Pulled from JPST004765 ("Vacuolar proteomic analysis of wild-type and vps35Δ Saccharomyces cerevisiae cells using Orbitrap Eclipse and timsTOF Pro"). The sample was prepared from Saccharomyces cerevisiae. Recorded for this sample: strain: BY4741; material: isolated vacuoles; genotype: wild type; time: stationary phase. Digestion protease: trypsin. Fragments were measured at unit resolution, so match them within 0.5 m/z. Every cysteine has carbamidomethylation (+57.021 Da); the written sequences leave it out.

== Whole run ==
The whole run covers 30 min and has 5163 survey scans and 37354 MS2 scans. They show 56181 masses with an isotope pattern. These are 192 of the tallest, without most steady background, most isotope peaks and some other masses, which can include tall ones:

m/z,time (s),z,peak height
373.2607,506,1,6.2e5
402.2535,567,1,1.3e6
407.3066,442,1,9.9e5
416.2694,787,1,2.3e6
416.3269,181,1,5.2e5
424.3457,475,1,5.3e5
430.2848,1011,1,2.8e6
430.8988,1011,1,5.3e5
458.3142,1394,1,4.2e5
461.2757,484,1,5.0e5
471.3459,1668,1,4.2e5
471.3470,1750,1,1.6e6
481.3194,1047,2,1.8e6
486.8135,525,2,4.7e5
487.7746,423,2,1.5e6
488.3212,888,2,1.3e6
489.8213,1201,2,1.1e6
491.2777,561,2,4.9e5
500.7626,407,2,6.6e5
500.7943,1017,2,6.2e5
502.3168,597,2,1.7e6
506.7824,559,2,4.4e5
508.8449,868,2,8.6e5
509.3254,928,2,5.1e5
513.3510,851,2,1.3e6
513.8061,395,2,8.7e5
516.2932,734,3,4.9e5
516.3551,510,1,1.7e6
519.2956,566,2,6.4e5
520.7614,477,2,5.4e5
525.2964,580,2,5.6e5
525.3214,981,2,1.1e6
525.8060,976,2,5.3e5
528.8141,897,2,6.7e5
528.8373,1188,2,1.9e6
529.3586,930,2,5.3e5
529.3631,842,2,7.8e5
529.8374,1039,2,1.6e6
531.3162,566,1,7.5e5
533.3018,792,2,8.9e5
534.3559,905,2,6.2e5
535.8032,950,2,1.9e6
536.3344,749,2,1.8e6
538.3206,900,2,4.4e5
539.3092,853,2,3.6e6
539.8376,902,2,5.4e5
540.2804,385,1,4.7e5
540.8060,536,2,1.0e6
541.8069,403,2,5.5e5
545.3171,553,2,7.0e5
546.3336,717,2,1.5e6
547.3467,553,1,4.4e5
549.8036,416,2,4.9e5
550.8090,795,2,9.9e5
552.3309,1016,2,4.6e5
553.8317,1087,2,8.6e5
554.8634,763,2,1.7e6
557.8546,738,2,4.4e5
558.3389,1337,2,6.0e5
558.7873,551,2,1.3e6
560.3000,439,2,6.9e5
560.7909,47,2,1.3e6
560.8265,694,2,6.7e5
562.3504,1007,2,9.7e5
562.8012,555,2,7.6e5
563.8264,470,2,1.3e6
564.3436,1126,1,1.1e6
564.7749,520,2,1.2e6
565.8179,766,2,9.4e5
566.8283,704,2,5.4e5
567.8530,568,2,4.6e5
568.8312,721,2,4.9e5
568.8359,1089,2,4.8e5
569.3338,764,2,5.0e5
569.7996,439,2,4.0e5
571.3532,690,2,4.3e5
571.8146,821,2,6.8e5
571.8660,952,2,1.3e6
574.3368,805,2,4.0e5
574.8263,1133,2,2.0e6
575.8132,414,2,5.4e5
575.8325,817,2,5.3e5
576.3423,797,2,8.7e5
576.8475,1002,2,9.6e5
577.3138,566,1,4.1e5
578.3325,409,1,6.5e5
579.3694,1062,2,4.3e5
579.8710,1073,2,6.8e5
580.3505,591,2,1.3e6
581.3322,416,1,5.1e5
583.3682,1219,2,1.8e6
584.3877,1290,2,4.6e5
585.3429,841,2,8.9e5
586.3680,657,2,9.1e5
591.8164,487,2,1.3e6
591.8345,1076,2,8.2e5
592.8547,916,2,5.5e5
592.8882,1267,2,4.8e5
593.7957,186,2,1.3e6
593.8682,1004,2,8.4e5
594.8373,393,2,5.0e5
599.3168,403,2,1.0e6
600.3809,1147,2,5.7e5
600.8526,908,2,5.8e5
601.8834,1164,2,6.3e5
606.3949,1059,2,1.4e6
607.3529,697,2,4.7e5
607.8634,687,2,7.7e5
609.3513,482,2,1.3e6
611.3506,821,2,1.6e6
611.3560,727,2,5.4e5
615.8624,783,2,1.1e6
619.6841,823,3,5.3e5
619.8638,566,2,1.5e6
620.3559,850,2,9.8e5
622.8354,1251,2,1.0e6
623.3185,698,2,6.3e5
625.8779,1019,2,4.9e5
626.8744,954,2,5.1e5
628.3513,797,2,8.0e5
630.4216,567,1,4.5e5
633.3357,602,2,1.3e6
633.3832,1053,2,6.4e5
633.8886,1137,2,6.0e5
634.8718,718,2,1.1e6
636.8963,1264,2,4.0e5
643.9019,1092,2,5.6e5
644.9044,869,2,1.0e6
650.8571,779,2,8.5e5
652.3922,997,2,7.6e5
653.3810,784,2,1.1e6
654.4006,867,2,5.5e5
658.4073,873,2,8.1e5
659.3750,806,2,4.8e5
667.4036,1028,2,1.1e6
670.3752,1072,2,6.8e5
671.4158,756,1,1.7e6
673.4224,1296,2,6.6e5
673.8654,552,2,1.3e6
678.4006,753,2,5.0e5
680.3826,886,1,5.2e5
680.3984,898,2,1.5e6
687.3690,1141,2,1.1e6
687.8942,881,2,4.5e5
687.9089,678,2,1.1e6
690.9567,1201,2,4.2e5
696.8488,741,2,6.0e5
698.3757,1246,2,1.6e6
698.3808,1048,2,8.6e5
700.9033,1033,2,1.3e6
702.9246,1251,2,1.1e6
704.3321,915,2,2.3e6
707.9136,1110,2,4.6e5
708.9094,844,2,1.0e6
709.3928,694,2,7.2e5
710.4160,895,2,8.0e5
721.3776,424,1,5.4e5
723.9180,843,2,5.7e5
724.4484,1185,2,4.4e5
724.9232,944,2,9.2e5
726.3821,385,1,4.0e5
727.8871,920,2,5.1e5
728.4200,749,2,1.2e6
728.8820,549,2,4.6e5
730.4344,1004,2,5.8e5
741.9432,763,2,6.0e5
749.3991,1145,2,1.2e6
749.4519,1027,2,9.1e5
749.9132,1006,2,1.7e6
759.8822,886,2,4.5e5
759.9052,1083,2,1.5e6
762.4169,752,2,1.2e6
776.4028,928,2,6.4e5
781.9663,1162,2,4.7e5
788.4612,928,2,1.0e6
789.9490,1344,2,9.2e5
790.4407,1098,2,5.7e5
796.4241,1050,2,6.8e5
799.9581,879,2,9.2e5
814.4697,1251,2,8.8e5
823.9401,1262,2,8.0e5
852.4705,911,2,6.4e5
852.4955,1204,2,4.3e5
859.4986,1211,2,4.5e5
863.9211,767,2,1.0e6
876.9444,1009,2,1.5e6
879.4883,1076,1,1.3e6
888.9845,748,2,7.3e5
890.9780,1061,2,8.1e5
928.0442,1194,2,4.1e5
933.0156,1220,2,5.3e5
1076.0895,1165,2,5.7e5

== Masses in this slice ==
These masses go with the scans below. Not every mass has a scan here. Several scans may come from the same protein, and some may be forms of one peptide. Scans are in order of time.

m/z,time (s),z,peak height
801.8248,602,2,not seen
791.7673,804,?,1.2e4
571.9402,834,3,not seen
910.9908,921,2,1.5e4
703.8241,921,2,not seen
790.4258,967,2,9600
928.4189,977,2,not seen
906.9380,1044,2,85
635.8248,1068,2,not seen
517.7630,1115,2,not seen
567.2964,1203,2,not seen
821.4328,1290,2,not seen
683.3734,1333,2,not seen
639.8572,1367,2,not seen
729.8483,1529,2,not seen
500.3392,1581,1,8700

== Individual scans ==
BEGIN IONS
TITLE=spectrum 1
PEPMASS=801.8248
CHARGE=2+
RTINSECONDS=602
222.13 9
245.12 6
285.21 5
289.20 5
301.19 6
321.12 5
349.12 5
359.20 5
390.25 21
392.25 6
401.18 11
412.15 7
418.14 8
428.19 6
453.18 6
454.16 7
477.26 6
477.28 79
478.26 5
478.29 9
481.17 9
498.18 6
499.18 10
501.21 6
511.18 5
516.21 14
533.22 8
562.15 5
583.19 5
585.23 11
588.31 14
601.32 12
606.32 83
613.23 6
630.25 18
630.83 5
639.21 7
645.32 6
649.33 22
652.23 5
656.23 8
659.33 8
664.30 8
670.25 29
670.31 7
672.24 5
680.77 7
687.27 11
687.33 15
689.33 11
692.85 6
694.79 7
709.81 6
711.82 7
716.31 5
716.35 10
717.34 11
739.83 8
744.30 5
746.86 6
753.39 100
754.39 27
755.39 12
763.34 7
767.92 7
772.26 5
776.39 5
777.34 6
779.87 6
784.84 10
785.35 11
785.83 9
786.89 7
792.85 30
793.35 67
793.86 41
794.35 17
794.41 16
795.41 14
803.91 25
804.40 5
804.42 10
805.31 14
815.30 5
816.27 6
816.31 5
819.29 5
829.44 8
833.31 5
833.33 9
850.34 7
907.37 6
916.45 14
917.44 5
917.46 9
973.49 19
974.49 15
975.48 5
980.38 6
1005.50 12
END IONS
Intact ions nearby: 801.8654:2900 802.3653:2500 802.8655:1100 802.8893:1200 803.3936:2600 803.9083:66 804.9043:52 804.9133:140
Peak annotations: 285.21 = y2-H2O, 390.25 = y3, 401.18 = b4, 477.28 = y4, 478.26 = y4 iso1, 498.18 = b5-H2O, 499.18 = b5-NH3, 516.21 = b5, 588.31 = y5-H2O, 606.32 = y5, 613.23 = b6-NH3, 630.25 = b6, 670.25 = b7-NH3, 687.27 = b7, 753.39 = y6, 754.39 = y6 iso1, 792.85 = precursor-H2O++, 833.33 = b8-NH3, 850.34 = b8, 916.45 = y7, 917.44 = y7 iso1, 973.49 = y8, 980.38 = b9-NH3
Ranked matches:
1. DNGNDNGYFESSQR (confidence 0.99)
From: Altered inheritance of mitochondria protein 6 (AIM6, Q07716)

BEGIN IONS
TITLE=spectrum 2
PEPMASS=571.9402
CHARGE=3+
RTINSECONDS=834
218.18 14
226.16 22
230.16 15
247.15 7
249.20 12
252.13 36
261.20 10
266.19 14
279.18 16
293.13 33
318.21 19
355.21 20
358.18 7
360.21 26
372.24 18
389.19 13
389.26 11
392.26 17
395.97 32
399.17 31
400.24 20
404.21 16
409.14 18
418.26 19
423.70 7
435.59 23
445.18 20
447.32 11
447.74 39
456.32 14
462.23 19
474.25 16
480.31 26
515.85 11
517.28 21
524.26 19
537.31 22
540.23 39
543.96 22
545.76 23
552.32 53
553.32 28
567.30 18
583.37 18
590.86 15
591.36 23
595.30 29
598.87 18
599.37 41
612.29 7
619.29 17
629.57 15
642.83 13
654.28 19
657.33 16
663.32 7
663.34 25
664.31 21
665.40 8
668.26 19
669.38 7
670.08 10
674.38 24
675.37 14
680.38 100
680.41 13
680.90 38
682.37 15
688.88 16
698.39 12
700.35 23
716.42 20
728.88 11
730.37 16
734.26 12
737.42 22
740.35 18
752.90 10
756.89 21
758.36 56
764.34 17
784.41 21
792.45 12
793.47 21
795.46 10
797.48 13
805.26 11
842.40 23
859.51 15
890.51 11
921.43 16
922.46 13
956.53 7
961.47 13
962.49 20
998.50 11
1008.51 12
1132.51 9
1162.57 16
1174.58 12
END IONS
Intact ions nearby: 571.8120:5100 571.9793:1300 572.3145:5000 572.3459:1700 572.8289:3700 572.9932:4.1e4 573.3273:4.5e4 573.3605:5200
Peak annotations: 230.16 = a2, 261.20 = y2, 389.19 = y3, 524.26 = b4, 552.32 = y4, 595.30 = b5, 663.34 = b10++ or y5-NH3, 680.38 = y5, 728.88 = y11++, 758.36 = b6, 784.41 = b12++, 793.47 = y6, 921.43 = b7, 956.53 = y7, 1162.57 = b9
Ranked matches:
1. AWEHAYYLQYQNK (confidence 0.99)
From: Superoxide dismutase [Mn], mitochondrial (SOD2, P00447)

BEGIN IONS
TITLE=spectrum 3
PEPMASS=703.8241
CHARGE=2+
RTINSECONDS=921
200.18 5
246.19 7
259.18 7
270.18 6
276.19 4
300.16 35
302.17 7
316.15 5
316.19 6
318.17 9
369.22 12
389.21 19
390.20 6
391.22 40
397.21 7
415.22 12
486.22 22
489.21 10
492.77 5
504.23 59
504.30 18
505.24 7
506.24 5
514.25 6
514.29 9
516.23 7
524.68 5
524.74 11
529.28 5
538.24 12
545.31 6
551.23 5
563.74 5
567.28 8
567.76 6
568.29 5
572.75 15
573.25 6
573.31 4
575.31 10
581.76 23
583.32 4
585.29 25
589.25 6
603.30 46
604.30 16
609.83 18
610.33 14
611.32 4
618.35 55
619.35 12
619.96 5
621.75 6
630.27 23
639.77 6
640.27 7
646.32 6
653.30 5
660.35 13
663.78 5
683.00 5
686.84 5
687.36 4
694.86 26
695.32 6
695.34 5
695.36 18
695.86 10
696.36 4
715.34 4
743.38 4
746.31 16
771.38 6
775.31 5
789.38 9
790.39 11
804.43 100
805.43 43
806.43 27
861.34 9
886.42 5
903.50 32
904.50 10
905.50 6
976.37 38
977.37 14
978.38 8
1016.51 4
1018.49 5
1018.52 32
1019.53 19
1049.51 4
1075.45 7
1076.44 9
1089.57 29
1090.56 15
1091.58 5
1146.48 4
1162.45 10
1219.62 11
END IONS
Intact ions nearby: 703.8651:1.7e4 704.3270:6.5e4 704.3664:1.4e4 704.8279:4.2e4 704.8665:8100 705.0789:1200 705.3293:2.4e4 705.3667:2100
Peak annotations: 259.18 = y2-NH3, 276.19 = y2, 300.16 = b3-H2O, 318.17 = b3, 389.21 = b4, 390.20 = b4 iso1, 391.22 = y3, 486.22 = b5-H2O, 504.23 = b5 or y4, 545.31 = y9++, 575.31 = a6, 585.29 = b6-H2O, 603.30 = b6, 604.30 = b6 iso1, 609.83 = y10++, 618.35 = y5, 619.35 = y5 iso1, 660.35 = y11++, 694.86 = precursor-H2O++, 771.38 = b7-H2O, 789.38 = b7, 804.43 = y6, 805.43 = y6 iso1, 903.50 = y7, 904.50 = y7 iso1, 1016.51 = b9, 1018.52 = y8, 1019.53 = y8 iso1, 1089.57 = y9, 1090.56 = y9 iso1
Ranked matches:
1. STEADVWNIDEK (confidence 0.99)
From: Altered inheritance of mitochondria protein 6 (AIM6, Q07716)

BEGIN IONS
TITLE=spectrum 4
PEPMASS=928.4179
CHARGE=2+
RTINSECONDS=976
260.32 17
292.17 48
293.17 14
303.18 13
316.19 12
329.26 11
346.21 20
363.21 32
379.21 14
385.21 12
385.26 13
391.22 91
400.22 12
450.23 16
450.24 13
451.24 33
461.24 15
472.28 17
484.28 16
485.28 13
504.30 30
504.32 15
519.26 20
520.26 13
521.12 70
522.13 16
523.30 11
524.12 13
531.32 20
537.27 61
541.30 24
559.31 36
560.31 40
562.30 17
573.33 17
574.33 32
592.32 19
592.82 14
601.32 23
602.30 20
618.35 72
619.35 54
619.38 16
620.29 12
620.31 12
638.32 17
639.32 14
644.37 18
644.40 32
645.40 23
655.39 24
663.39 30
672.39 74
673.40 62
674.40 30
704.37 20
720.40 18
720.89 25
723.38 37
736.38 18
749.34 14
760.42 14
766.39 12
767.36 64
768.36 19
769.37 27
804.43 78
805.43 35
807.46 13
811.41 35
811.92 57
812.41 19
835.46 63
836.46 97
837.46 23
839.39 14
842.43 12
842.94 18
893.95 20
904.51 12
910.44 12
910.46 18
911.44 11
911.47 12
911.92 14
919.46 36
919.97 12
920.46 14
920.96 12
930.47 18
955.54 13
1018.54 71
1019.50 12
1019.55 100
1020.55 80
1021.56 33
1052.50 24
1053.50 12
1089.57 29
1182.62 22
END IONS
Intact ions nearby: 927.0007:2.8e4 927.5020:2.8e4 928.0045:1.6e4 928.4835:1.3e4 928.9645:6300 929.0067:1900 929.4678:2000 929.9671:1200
Compared with scan 3, this peptide measures about 449.19 Da heavier. The peaks in common include that scan's y3, y5, y6, y8 and y9. Shifted by that mass: scan 3's b3 to 767.36 (b8 here), b6 to 1052.50 (b11 here).
Peak annotations: 292.17 = b3, 363.21 = b4, 391.22 = y3, 450.23 = b5, 504.30 = y4, 519.26 = b6-H2O, 537.27 = b6, 618.35 = y5, 638.32 = b7, 749.34 = b8-H2O, 767.36 = b8, 768.36 = b8 iso1, 804.43 = y6, 805.43 = y6 iso1, 811.41 = y15++, 919.46 = precursor-H2O++, 1018.54 = y8, 1019.50 = y8 iso1, 1052.50 = b11, 1053.50 = b11 iso1, 1089.57 = y9
Ranked matches:
1. AYGASSTEADVWNIDEK (confidence 0.98)
From: Altered inheritance of mitochondria protein 6 (AIM6, Q07716)

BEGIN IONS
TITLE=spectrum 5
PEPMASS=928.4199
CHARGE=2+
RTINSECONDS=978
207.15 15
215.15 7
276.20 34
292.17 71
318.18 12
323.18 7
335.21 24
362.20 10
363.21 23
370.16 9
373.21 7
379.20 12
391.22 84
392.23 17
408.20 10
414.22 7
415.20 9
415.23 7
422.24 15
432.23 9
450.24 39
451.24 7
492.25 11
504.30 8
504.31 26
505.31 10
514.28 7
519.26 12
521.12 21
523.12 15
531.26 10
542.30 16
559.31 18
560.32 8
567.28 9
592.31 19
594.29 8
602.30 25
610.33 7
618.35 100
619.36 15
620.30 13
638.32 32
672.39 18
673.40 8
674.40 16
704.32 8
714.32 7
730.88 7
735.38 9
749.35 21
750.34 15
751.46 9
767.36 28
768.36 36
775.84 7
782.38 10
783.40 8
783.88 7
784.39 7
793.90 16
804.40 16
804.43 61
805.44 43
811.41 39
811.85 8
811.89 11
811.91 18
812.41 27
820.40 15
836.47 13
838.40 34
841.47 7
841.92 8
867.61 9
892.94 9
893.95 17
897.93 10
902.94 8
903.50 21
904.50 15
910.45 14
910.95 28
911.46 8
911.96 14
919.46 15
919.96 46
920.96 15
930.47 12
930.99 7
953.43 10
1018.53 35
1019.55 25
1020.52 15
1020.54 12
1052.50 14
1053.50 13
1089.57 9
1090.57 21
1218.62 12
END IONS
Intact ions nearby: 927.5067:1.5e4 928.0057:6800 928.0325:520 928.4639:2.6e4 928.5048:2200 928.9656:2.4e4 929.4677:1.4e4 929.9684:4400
The same precursor as scan 4 and at about the same time. Shared peaks include scan 4's b11, y3, y4, y5, y6, y8, y9 and y15++.
Peak annotations: 207.15 = a2, 276.20 = y2, 292.17 = b3, 335.21 = a4, 363.21 = b4, 373.21 = y3-H2O, 391.22 = y3, 392.23 = y3 iso1, 422.24 = a5, 432.23 = b5-H2O, 450.24 = b5, 451.24 = b5 iso1, 504.31 = y4, 505.31 = y4 iso1, 519.26 = b6-H2O, 610.33 = a7, 618.35 = y5, 619.36 = y5 iso1, 638.32 = b7, 704.32 = y12++, 749.35 = b8-H2O, 767.36 = b8, 804.43 = y6, 811.41 = y15++, 820.40 = b9-H2O, 838.40 = b9, 892.94 = y16++, 903.50 = y7, 904.50 = y7 iso1, 919.46 = precursor-H2O++, 953.43 = b10, 1018.53 = y8, 1019.55 = y8 iso1, 1052.50 = b11, 1089.57 = y9, 1218.62 = y10
Ranked matches:
1. AYGASSTEADVWNIDEK (confidence 0.99)
From: Altered inheritance of mitochondria protein 6 (AIM6, Q07716)

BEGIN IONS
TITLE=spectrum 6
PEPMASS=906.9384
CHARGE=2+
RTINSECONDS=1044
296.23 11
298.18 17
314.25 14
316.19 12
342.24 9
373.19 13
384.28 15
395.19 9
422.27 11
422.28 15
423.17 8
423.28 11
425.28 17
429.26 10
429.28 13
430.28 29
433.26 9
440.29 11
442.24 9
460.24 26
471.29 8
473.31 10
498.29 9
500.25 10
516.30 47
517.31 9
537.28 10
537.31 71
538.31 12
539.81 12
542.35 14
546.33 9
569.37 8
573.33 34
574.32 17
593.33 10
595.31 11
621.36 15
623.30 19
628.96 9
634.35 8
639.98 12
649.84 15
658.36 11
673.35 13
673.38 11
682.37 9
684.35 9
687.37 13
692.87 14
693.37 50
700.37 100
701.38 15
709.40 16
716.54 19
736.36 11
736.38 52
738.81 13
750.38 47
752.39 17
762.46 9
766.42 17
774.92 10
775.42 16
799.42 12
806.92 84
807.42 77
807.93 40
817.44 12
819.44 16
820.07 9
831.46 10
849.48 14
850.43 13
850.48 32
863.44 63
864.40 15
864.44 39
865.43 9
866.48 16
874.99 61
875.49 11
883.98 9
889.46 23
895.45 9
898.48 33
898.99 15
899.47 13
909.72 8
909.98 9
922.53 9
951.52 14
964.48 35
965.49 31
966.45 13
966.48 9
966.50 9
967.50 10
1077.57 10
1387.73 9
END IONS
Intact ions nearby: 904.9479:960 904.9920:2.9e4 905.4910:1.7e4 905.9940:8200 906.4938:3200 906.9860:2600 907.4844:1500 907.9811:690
Peak annotations: 296.23 = b3-H2O, 314.25 = b3, 422.28 = y3, 429.28 = b4, 498.29 = b5-H2O, 516.30 = b5, 517.31 = b5 iso1, 537.31 = y4, 538.31 = y4 iso1, 573.33 = b6, 574.32 = b6 iso1, 682.37 = y5-H2O, 692.87 = y11++, 700.37 = y5, 701.38 = y5 iso1, 736.38 = b7, 750.38 = y12++, 806.92 = y13++, 831.46 = b8-H2O, 849.48 = b8, 863.44 = y6, 864.40 = y6 iso1, 964.48 = y7, 1077.57 = y8
Ranked matches:
1. SLIDSGYLTYYDM(ox)KK (confidence 0.99)
From: Altered inheritance of mitochondria protein 6 (AIM6, Q07716)

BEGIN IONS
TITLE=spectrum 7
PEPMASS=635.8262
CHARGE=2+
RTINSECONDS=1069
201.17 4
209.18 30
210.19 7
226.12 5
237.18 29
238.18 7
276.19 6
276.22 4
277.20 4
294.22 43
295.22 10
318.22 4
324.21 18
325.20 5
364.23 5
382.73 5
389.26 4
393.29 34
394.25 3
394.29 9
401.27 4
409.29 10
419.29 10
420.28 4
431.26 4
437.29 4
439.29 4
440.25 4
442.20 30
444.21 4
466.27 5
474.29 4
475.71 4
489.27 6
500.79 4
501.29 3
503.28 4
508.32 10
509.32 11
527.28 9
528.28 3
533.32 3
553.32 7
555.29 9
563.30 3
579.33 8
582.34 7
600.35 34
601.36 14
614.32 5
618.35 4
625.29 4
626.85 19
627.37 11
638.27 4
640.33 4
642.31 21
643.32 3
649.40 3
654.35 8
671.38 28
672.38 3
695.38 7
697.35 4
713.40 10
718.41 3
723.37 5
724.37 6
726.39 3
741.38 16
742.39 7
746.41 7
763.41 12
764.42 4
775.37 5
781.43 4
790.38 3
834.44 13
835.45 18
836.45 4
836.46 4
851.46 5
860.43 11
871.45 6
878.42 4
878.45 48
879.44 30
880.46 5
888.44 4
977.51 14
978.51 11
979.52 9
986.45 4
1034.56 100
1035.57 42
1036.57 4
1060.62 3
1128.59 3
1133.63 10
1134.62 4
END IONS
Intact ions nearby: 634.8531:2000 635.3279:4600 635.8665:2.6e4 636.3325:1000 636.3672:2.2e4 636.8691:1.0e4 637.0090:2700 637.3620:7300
Peak annotations: 209.18 = a2, 237.18 = b2, 276.19 = y2-H2O, 294.22 = y2, 324.21 = b3, 393.29 = y3, 394.25 = y3 iso1, 409.29 = a4, 419.29 = b4-H2O, 437.29 = b4, 508.32 = y4, 582.34 = b5-H2O, 600.35 = b5, 601.36 = b5 iso1, 626.85 = precursor-H2O++, 654.35 = y5-NH3, 671.38 = y5, 672.38 = y5 iso1, 763.41 = b6, 764.42 = b6 iso1, 834.44 = y6, 860.43 = b7-H2O, 878.45 = b7, 879.44 = b7 iso1, 977.51 = b8, 1034.56 = y8, 1035.57 = y8 iso1, 1133.63 = y9, 1134.62 = y9 iso1
Ranked matches:
1. HVSLYYDVFK (confidence 0.99)
From: Altered inheritance of mitochondria protein 6 (AIM6, Q07716)

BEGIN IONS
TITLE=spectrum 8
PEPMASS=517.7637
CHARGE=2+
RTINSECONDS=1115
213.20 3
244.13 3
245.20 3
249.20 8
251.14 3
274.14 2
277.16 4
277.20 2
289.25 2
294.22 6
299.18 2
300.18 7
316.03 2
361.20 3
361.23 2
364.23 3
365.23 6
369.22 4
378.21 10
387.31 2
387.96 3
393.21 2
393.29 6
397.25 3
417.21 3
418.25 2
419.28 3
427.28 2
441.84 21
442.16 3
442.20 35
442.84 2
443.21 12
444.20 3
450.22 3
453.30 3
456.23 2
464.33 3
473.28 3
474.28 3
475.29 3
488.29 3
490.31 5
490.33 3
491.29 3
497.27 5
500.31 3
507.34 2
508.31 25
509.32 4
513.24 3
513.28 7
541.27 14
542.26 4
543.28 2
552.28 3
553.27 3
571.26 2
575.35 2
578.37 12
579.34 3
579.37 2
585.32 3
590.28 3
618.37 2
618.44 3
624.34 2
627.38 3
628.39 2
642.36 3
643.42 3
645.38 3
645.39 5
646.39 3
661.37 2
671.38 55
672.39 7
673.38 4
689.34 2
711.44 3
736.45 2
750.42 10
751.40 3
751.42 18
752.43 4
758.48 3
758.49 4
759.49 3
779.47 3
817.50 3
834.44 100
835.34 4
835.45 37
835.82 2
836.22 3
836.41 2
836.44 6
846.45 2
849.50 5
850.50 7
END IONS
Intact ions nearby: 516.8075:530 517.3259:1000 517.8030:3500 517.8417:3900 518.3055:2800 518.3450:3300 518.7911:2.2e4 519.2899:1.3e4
Relative to scan 7, the neutral mass is about 236.12 Da lighter. Recurring here: that scan's y2, y3, y4, y5 and y6. Moved by the same mass: that scan's b5 to 364.23 (b3 here), b7 to 642.36 (b5 here).
Peak annotations: 277.20 = y2-NH3, 294.22 = y2, 364.23 = b3, 393.29 = y3, 490.31 = y4-H2O, 508.31 = y4, 624.34 = b5-H2O, 642.36 = b5, 671.38 = y5, 672.39 = y5 iso1, 834.44 = y6, 835.34 = y6 iso1
Ranked matches:
1. SLYYDVFK (confidence 0.99)
From: Altered inheritance of mitochondria protein 6 (AIM6, Q07716)

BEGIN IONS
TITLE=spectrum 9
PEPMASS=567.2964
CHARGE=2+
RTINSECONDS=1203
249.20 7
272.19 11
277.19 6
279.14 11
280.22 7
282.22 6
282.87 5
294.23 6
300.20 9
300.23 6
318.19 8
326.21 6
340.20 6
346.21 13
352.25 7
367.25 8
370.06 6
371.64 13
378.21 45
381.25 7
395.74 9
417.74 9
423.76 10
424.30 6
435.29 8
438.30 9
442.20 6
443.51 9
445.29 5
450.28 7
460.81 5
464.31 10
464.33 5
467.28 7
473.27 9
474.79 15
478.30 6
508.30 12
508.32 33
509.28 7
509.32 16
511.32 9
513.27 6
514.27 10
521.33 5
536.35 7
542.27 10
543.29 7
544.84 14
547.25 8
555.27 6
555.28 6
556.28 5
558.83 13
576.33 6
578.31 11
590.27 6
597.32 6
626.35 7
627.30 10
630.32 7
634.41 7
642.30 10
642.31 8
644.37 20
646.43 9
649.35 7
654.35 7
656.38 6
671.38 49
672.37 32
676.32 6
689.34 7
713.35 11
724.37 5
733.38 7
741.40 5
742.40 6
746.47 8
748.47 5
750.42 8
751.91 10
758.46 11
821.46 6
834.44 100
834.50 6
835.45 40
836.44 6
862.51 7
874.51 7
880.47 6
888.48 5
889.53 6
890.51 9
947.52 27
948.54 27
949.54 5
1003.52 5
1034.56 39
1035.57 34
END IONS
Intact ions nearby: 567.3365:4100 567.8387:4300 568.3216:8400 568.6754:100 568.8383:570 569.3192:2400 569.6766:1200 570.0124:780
Compared with scan 8, this peptide measures about 99.07 Da heavier. Recurring here: that scan's y2, y4, y5 and y6. Shifted by that mass: scan 8's b5 to 741.40 (b6 here).
Peak annotations: 272.19 = a3, 277.19 = y2-NH3, 282.22 = b3-H2O, 294.23 = y2, 300.20 = b3, 417.74 = y6++, 445.29 = b4-H2O, 508.32 = y4, 509.28 = y4 iso1, 626.35 = b5, 654.35 = y5-NH3, 671.38 = y5, 713.35 = a6, 741.40 = b6, 834.44 = y6, 947.52 = y7, 1034.56 = y8
Ranked matches:
1. VSLYYDVFK (confidence 0.99)
From: Altered inheritance of mitochondria protein 6 (AIM6, Q07716)

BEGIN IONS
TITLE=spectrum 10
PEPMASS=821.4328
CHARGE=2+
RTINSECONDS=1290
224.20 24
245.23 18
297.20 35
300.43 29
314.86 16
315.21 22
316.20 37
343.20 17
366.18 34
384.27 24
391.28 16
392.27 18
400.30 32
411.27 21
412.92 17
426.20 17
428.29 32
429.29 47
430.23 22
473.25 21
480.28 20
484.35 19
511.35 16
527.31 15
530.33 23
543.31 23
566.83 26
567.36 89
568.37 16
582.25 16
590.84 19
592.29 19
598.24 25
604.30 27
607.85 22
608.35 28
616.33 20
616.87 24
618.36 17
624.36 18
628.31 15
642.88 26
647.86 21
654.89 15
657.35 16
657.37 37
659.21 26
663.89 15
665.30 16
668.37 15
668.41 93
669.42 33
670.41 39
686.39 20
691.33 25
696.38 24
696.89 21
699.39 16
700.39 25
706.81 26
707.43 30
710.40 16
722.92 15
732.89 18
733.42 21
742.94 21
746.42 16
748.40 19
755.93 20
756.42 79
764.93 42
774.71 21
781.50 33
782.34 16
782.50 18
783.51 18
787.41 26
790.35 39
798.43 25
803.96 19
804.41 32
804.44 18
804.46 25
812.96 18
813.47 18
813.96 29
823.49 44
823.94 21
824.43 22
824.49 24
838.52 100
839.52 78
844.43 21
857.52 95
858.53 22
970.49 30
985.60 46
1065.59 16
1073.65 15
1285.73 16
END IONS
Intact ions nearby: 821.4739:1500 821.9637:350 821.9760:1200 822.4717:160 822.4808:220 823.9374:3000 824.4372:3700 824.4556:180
Peak annotations: 245.23 = y2, 297.20 = b3-H2O, 315.21 = b3, 391.28 = y7++, 400.30 = a4, 411.27 = b4-NH3, 428.29 = b4, 543.31 = b5, 567.36 = y5, 568.37 = y5 iso1, 607.85 = y11++, 657.37 = b6, 668.41 = y6, 669.42 = y6 iso1, 764.93 = y14++, 781.50 = y7, 782.34 = y7 iso1, 787.41 = b7-NH3, 804.41 = b7, 838.52 = y8, 844.43 = b8-NH3, 985.60 = y9
Ranked matches:
1. ISNIDNFGLTGQHLL (confidence 0.99)
From: Altered inheritance of mitochondria protein 6 (AIM6, Q07716)

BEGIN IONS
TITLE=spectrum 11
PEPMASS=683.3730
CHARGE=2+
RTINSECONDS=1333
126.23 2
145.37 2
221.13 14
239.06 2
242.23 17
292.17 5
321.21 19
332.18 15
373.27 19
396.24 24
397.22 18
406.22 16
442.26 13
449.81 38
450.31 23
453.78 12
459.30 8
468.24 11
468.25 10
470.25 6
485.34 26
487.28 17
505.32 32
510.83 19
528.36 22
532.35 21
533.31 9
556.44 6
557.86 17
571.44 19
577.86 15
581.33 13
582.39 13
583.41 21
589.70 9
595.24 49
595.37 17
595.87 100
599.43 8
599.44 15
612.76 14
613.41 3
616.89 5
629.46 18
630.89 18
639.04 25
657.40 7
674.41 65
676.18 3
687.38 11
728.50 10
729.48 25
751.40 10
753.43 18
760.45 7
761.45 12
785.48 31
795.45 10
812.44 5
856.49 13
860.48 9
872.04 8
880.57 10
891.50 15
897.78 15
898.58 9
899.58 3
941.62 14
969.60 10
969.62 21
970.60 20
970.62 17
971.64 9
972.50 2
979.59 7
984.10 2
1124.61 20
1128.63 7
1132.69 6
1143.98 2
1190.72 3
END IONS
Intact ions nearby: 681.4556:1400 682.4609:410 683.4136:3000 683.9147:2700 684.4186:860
Peak annotations: 242.23 = b2, 321.21 = b3-H2O, 449.81 = b8++, 468.24 = y5, 571.44 = a5, 581.33 = y6 or b5-H2O, 582.39 = b5-NH3, 595.24 = b11++, 599.44 = b5, 674.41 = precursor-H2O++, 728.50 = b6, 785.48 = b7, 880.57 = b8-H2O, 969.62 = b9, 1124.61 = y11, 1132.69 = b10
Ranked matches:
1. KLPLFEGLAYGAS (confidence 0.99)
From: Altered inheritance of mitochondria protein 6 (AIM6, Q07716)

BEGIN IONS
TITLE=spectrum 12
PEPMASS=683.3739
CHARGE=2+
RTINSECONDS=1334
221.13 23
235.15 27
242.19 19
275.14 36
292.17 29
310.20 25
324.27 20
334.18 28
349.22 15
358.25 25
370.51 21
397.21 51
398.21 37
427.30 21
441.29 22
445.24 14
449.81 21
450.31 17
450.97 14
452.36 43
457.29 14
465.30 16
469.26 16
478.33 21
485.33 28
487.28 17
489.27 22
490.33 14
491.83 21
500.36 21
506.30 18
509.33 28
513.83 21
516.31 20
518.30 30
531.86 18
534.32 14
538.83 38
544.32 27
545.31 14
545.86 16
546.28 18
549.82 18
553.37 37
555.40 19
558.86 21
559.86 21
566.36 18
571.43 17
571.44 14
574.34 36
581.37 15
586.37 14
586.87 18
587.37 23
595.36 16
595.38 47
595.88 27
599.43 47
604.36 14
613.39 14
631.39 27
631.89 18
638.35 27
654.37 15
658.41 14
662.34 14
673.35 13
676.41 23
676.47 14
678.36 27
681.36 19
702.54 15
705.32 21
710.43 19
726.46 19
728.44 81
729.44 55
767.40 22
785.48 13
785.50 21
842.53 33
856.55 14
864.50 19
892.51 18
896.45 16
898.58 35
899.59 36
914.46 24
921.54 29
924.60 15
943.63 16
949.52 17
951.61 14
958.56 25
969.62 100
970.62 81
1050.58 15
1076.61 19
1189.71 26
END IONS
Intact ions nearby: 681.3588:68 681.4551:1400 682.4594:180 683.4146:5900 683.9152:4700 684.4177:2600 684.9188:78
Same precursor as scan 11 and at about the same time. The peaks in common include scan 11's b2, b5, b6, b7, b9 and b11++.
Peak annotations: 242.19 = b2, 397.21 = y4, 452.36 = b4, 571.43 = a5, 581.37 = y6 or b5-H2O, 595.38 = b11++, 599.43 = b5, 638.35 = y7, 710.43 = b6-H2O, 728.44 = b6, 767.40 = y8, 785.50 = b7, 896.45 = y9-H2O, 898.58 = b8, 914.46 = y9, 951.61 = b9-H2O, 969.62 = b9, 1189.71 = b11
Ranked matches:
1. KLPLFEGLAYGAS (confidence 0.99)
From: Altered inheritance of mitochondria protein 6 (AIM6, Q07716)

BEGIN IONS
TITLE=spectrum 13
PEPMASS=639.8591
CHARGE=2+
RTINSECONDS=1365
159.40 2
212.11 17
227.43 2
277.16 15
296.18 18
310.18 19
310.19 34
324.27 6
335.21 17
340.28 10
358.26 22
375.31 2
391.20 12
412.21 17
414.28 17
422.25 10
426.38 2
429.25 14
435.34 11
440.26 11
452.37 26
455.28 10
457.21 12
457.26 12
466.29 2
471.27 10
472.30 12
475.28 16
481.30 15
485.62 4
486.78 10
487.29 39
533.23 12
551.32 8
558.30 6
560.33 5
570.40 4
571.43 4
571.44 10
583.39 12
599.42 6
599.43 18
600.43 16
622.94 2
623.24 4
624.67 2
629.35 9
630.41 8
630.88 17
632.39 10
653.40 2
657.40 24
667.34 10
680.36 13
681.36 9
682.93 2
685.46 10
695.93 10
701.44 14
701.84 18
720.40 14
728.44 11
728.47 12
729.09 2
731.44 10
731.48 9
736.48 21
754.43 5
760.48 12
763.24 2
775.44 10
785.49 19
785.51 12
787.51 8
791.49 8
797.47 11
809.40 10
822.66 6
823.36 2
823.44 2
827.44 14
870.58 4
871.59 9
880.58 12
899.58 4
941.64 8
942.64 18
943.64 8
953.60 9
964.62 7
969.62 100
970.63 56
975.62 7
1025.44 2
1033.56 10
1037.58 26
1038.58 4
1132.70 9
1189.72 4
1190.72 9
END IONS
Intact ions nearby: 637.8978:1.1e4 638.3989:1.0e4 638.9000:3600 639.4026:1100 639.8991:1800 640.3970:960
Compared with scan 11, this peptide measures about 87.03 Da lighter. Shared peaks include that scan's b5, b6, b7, b9 and b10. Shifted by that mass: scan 11's y11 to 1037.58 (y10 here).
Peak annotations: 310.19 = y3, 435.34 = b4-NH3, 452.37 = b4, 551.32 = y6, 571.44 = a5, 599.43 = b5, 630.88 = precursor-H2O++, 680.36 = y7, 728.47 = b6, 785.49 = b7, 809.40 = y8-H2O, 827.44 = y8, 870.58 = a8, 880.58 = b8-H2O, 941.64 = a9, 969.62 = b9, 970.63 = b9 iso1, 1037.58 = y10, 1038.58 = y10 iso1, 1132.70 = b10, 1189.72 = b11
Ranked matches:
1. KLPLFEGLAYGA (confidence 0.99)
From: Altered inheritance of mitochondria protein 6 (AIM6, Q07716)

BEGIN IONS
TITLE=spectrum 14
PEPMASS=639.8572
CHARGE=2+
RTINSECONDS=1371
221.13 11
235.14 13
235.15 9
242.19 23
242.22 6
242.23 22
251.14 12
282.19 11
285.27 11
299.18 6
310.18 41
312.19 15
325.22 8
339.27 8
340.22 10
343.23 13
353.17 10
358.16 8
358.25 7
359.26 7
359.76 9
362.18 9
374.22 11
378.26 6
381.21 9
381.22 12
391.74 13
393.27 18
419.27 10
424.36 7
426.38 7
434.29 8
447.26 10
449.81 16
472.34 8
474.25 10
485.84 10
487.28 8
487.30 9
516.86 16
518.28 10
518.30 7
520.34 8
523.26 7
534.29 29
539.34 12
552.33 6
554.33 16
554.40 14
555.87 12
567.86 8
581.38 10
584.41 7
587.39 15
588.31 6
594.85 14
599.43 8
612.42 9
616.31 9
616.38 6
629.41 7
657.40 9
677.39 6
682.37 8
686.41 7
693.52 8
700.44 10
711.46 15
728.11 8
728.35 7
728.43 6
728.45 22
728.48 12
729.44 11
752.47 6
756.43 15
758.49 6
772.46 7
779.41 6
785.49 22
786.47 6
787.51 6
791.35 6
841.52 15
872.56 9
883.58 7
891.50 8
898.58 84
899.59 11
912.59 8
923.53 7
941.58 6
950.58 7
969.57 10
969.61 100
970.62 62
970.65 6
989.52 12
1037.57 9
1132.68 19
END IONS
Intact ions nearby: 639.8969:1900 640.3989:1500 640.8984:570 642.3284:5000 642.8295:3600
Same precursor as scan 13 and at about the same time. Shared peaks include scan 13's b5, b6, b7, b9, b10, y3 and y10.
Peak annotations: 242.19 = b2, 310.18 = y3, 339.27 = b3, 381.22 = y4, 424.36 = a4, 434.29 = b4-H2O, 581.38 = b5-H2O, 599.43 = b5, 711.46 = b6-NH3, 728.45 = b6, 785.49 = b7, 786.47 = b7 iso1, 898.58 = b8, 899.59 = b8 iso1, 941.58 = a9, 969.61 = b9, 970.62 = b9 iso1, 1037.57 = y10, 1132.68 = b10
Ranked matches:
1. KLPLFEGLAYGA (confidence 0.99)
From: Altered inheritance of mitochondria protein 6 (AIM6, Q07716)

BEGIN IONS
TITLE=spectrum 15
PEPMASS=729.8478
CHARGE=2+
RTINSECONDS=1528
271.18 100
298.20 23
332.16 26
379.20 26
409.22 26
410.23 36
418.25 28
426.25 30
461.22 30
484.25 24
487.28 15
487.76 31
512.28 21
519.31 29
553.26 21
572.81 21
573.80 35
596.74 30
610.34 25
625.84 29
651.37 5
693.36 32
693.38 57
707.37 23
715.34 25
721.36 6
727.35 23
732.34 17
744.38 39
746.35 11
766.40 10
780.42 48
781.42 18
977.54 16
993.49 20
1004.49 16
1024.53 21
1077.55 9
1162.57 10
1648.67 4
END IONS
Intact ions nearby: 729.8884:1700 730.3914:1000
Peak annotations: 271.18 = b3, 418.25 = b4, 651.37 = a6, 693.38 = y6, 766.40 = b7, 780.42 = y7, 781.42 = y7 iso1, 1024.53 = y9-NH3, 1162.57 = b11-H2O
Ranked matches:
1. NGVFFNSPETSLF (confidence 0.70)
2. other (confidence 0.30)
From: Altered inheritance of mitochondria protein 6 (AIM6, Q07716), if the peptide is right

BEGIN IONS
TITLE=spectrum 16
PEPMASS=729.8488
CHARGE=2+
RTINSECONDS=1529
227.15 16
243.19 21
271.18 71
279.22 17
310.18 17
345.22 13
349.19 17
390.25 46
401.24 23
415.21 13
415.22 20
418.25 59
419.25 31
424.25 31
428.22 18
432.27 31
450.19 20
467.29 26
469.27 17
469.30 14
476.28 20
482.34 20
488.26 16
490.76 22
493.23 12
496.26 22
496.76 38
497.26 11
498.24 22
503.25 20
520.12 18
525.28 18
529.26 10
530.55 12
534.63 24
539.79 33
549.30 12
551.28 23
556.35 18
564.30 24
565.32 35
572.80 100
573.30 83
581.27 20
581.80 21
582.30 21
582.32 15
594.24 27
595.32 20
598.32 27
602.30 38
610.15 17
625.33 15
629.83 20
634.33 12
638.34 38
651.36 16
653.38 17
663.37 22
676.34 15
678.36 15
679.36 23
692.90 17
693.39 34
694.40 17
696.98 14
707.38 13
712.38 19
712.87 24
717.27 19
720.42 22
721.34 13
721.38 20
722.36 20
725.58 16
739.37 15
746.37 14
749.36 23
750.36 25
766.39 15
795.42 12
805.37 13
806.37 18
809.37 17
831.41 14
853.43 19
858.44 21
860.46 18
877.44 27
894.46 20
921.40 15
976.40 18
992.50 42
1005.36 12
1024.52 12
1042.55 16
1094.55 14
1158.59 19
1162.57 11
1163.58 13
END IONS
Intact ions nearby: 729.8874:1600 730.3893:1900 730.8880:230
Peak annotations: 243.19 = a3, 271.18 = b3, 279.22 = y2, 390.25 = a4, 401.24 = b4-NH3, 418.25 = b4, 467.29 = y4, 565.32 = b5, 679.36 = b6, 693.39 = y6, 694.40 = y6 iso1, 749.36 = b7-NH3, 766.39 = b7, 877.44 = y8-NH3, 894.46 = y8, 992.50 = b9, 1024.52 = y9-NH3, 1162.57 = b11-H2O, 1163.58 = b11-NH3
Ranked matches:
1. NGVFFNSPETSLF (confidence 0.99)
From: Altered inheritance of mitochondria protein 6 (AIM6, Q07716)

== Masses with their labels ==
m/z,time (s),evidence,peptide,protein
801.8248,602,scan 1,DNGNDNGYFESSQR,AIM6
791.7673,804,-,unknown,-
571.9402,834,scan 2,AWEHAYYLQYQNK,SOD2
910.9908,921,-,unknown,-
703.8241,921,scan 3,STEADVWNIDEK,AIM6
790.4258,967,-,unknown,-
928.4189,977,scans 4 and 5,AYGASSTEADVWNIDEK,AIM6
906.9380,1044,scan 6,SLIDSGYLTYYDM(ox)KK,AIM6
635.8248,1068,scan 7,HVSLYYDVFK,AIM6
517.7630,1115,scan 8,SLYYDVFK,AIM6
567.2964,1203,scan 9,VSLYYDVFK,AIM6
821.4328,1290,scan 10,ISNIDNFGLTGQHLL,AIM6
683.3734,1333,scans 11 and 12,KLPLFEGLAYGAS,AIM6
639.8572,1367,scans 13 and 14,KLPLFEGLAYGA,AIM6
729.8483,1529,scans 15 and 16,NGVFFNSPETSLF,AIM6
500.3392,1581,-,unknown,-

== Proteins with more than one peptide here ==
- Scans 1, 3, 4, 5, 6, 7, 8, 9, 10, 11, 12, 13, 14 and 16: 11 peptides of Altered inheritance of mitochondria protein 6 (AIM6, Q07716). These scans cover residues 42-56, 77-86, 126-150, 194-206, 230-244 and 268-281 of its 390 residues. Scan 15 may belong here too.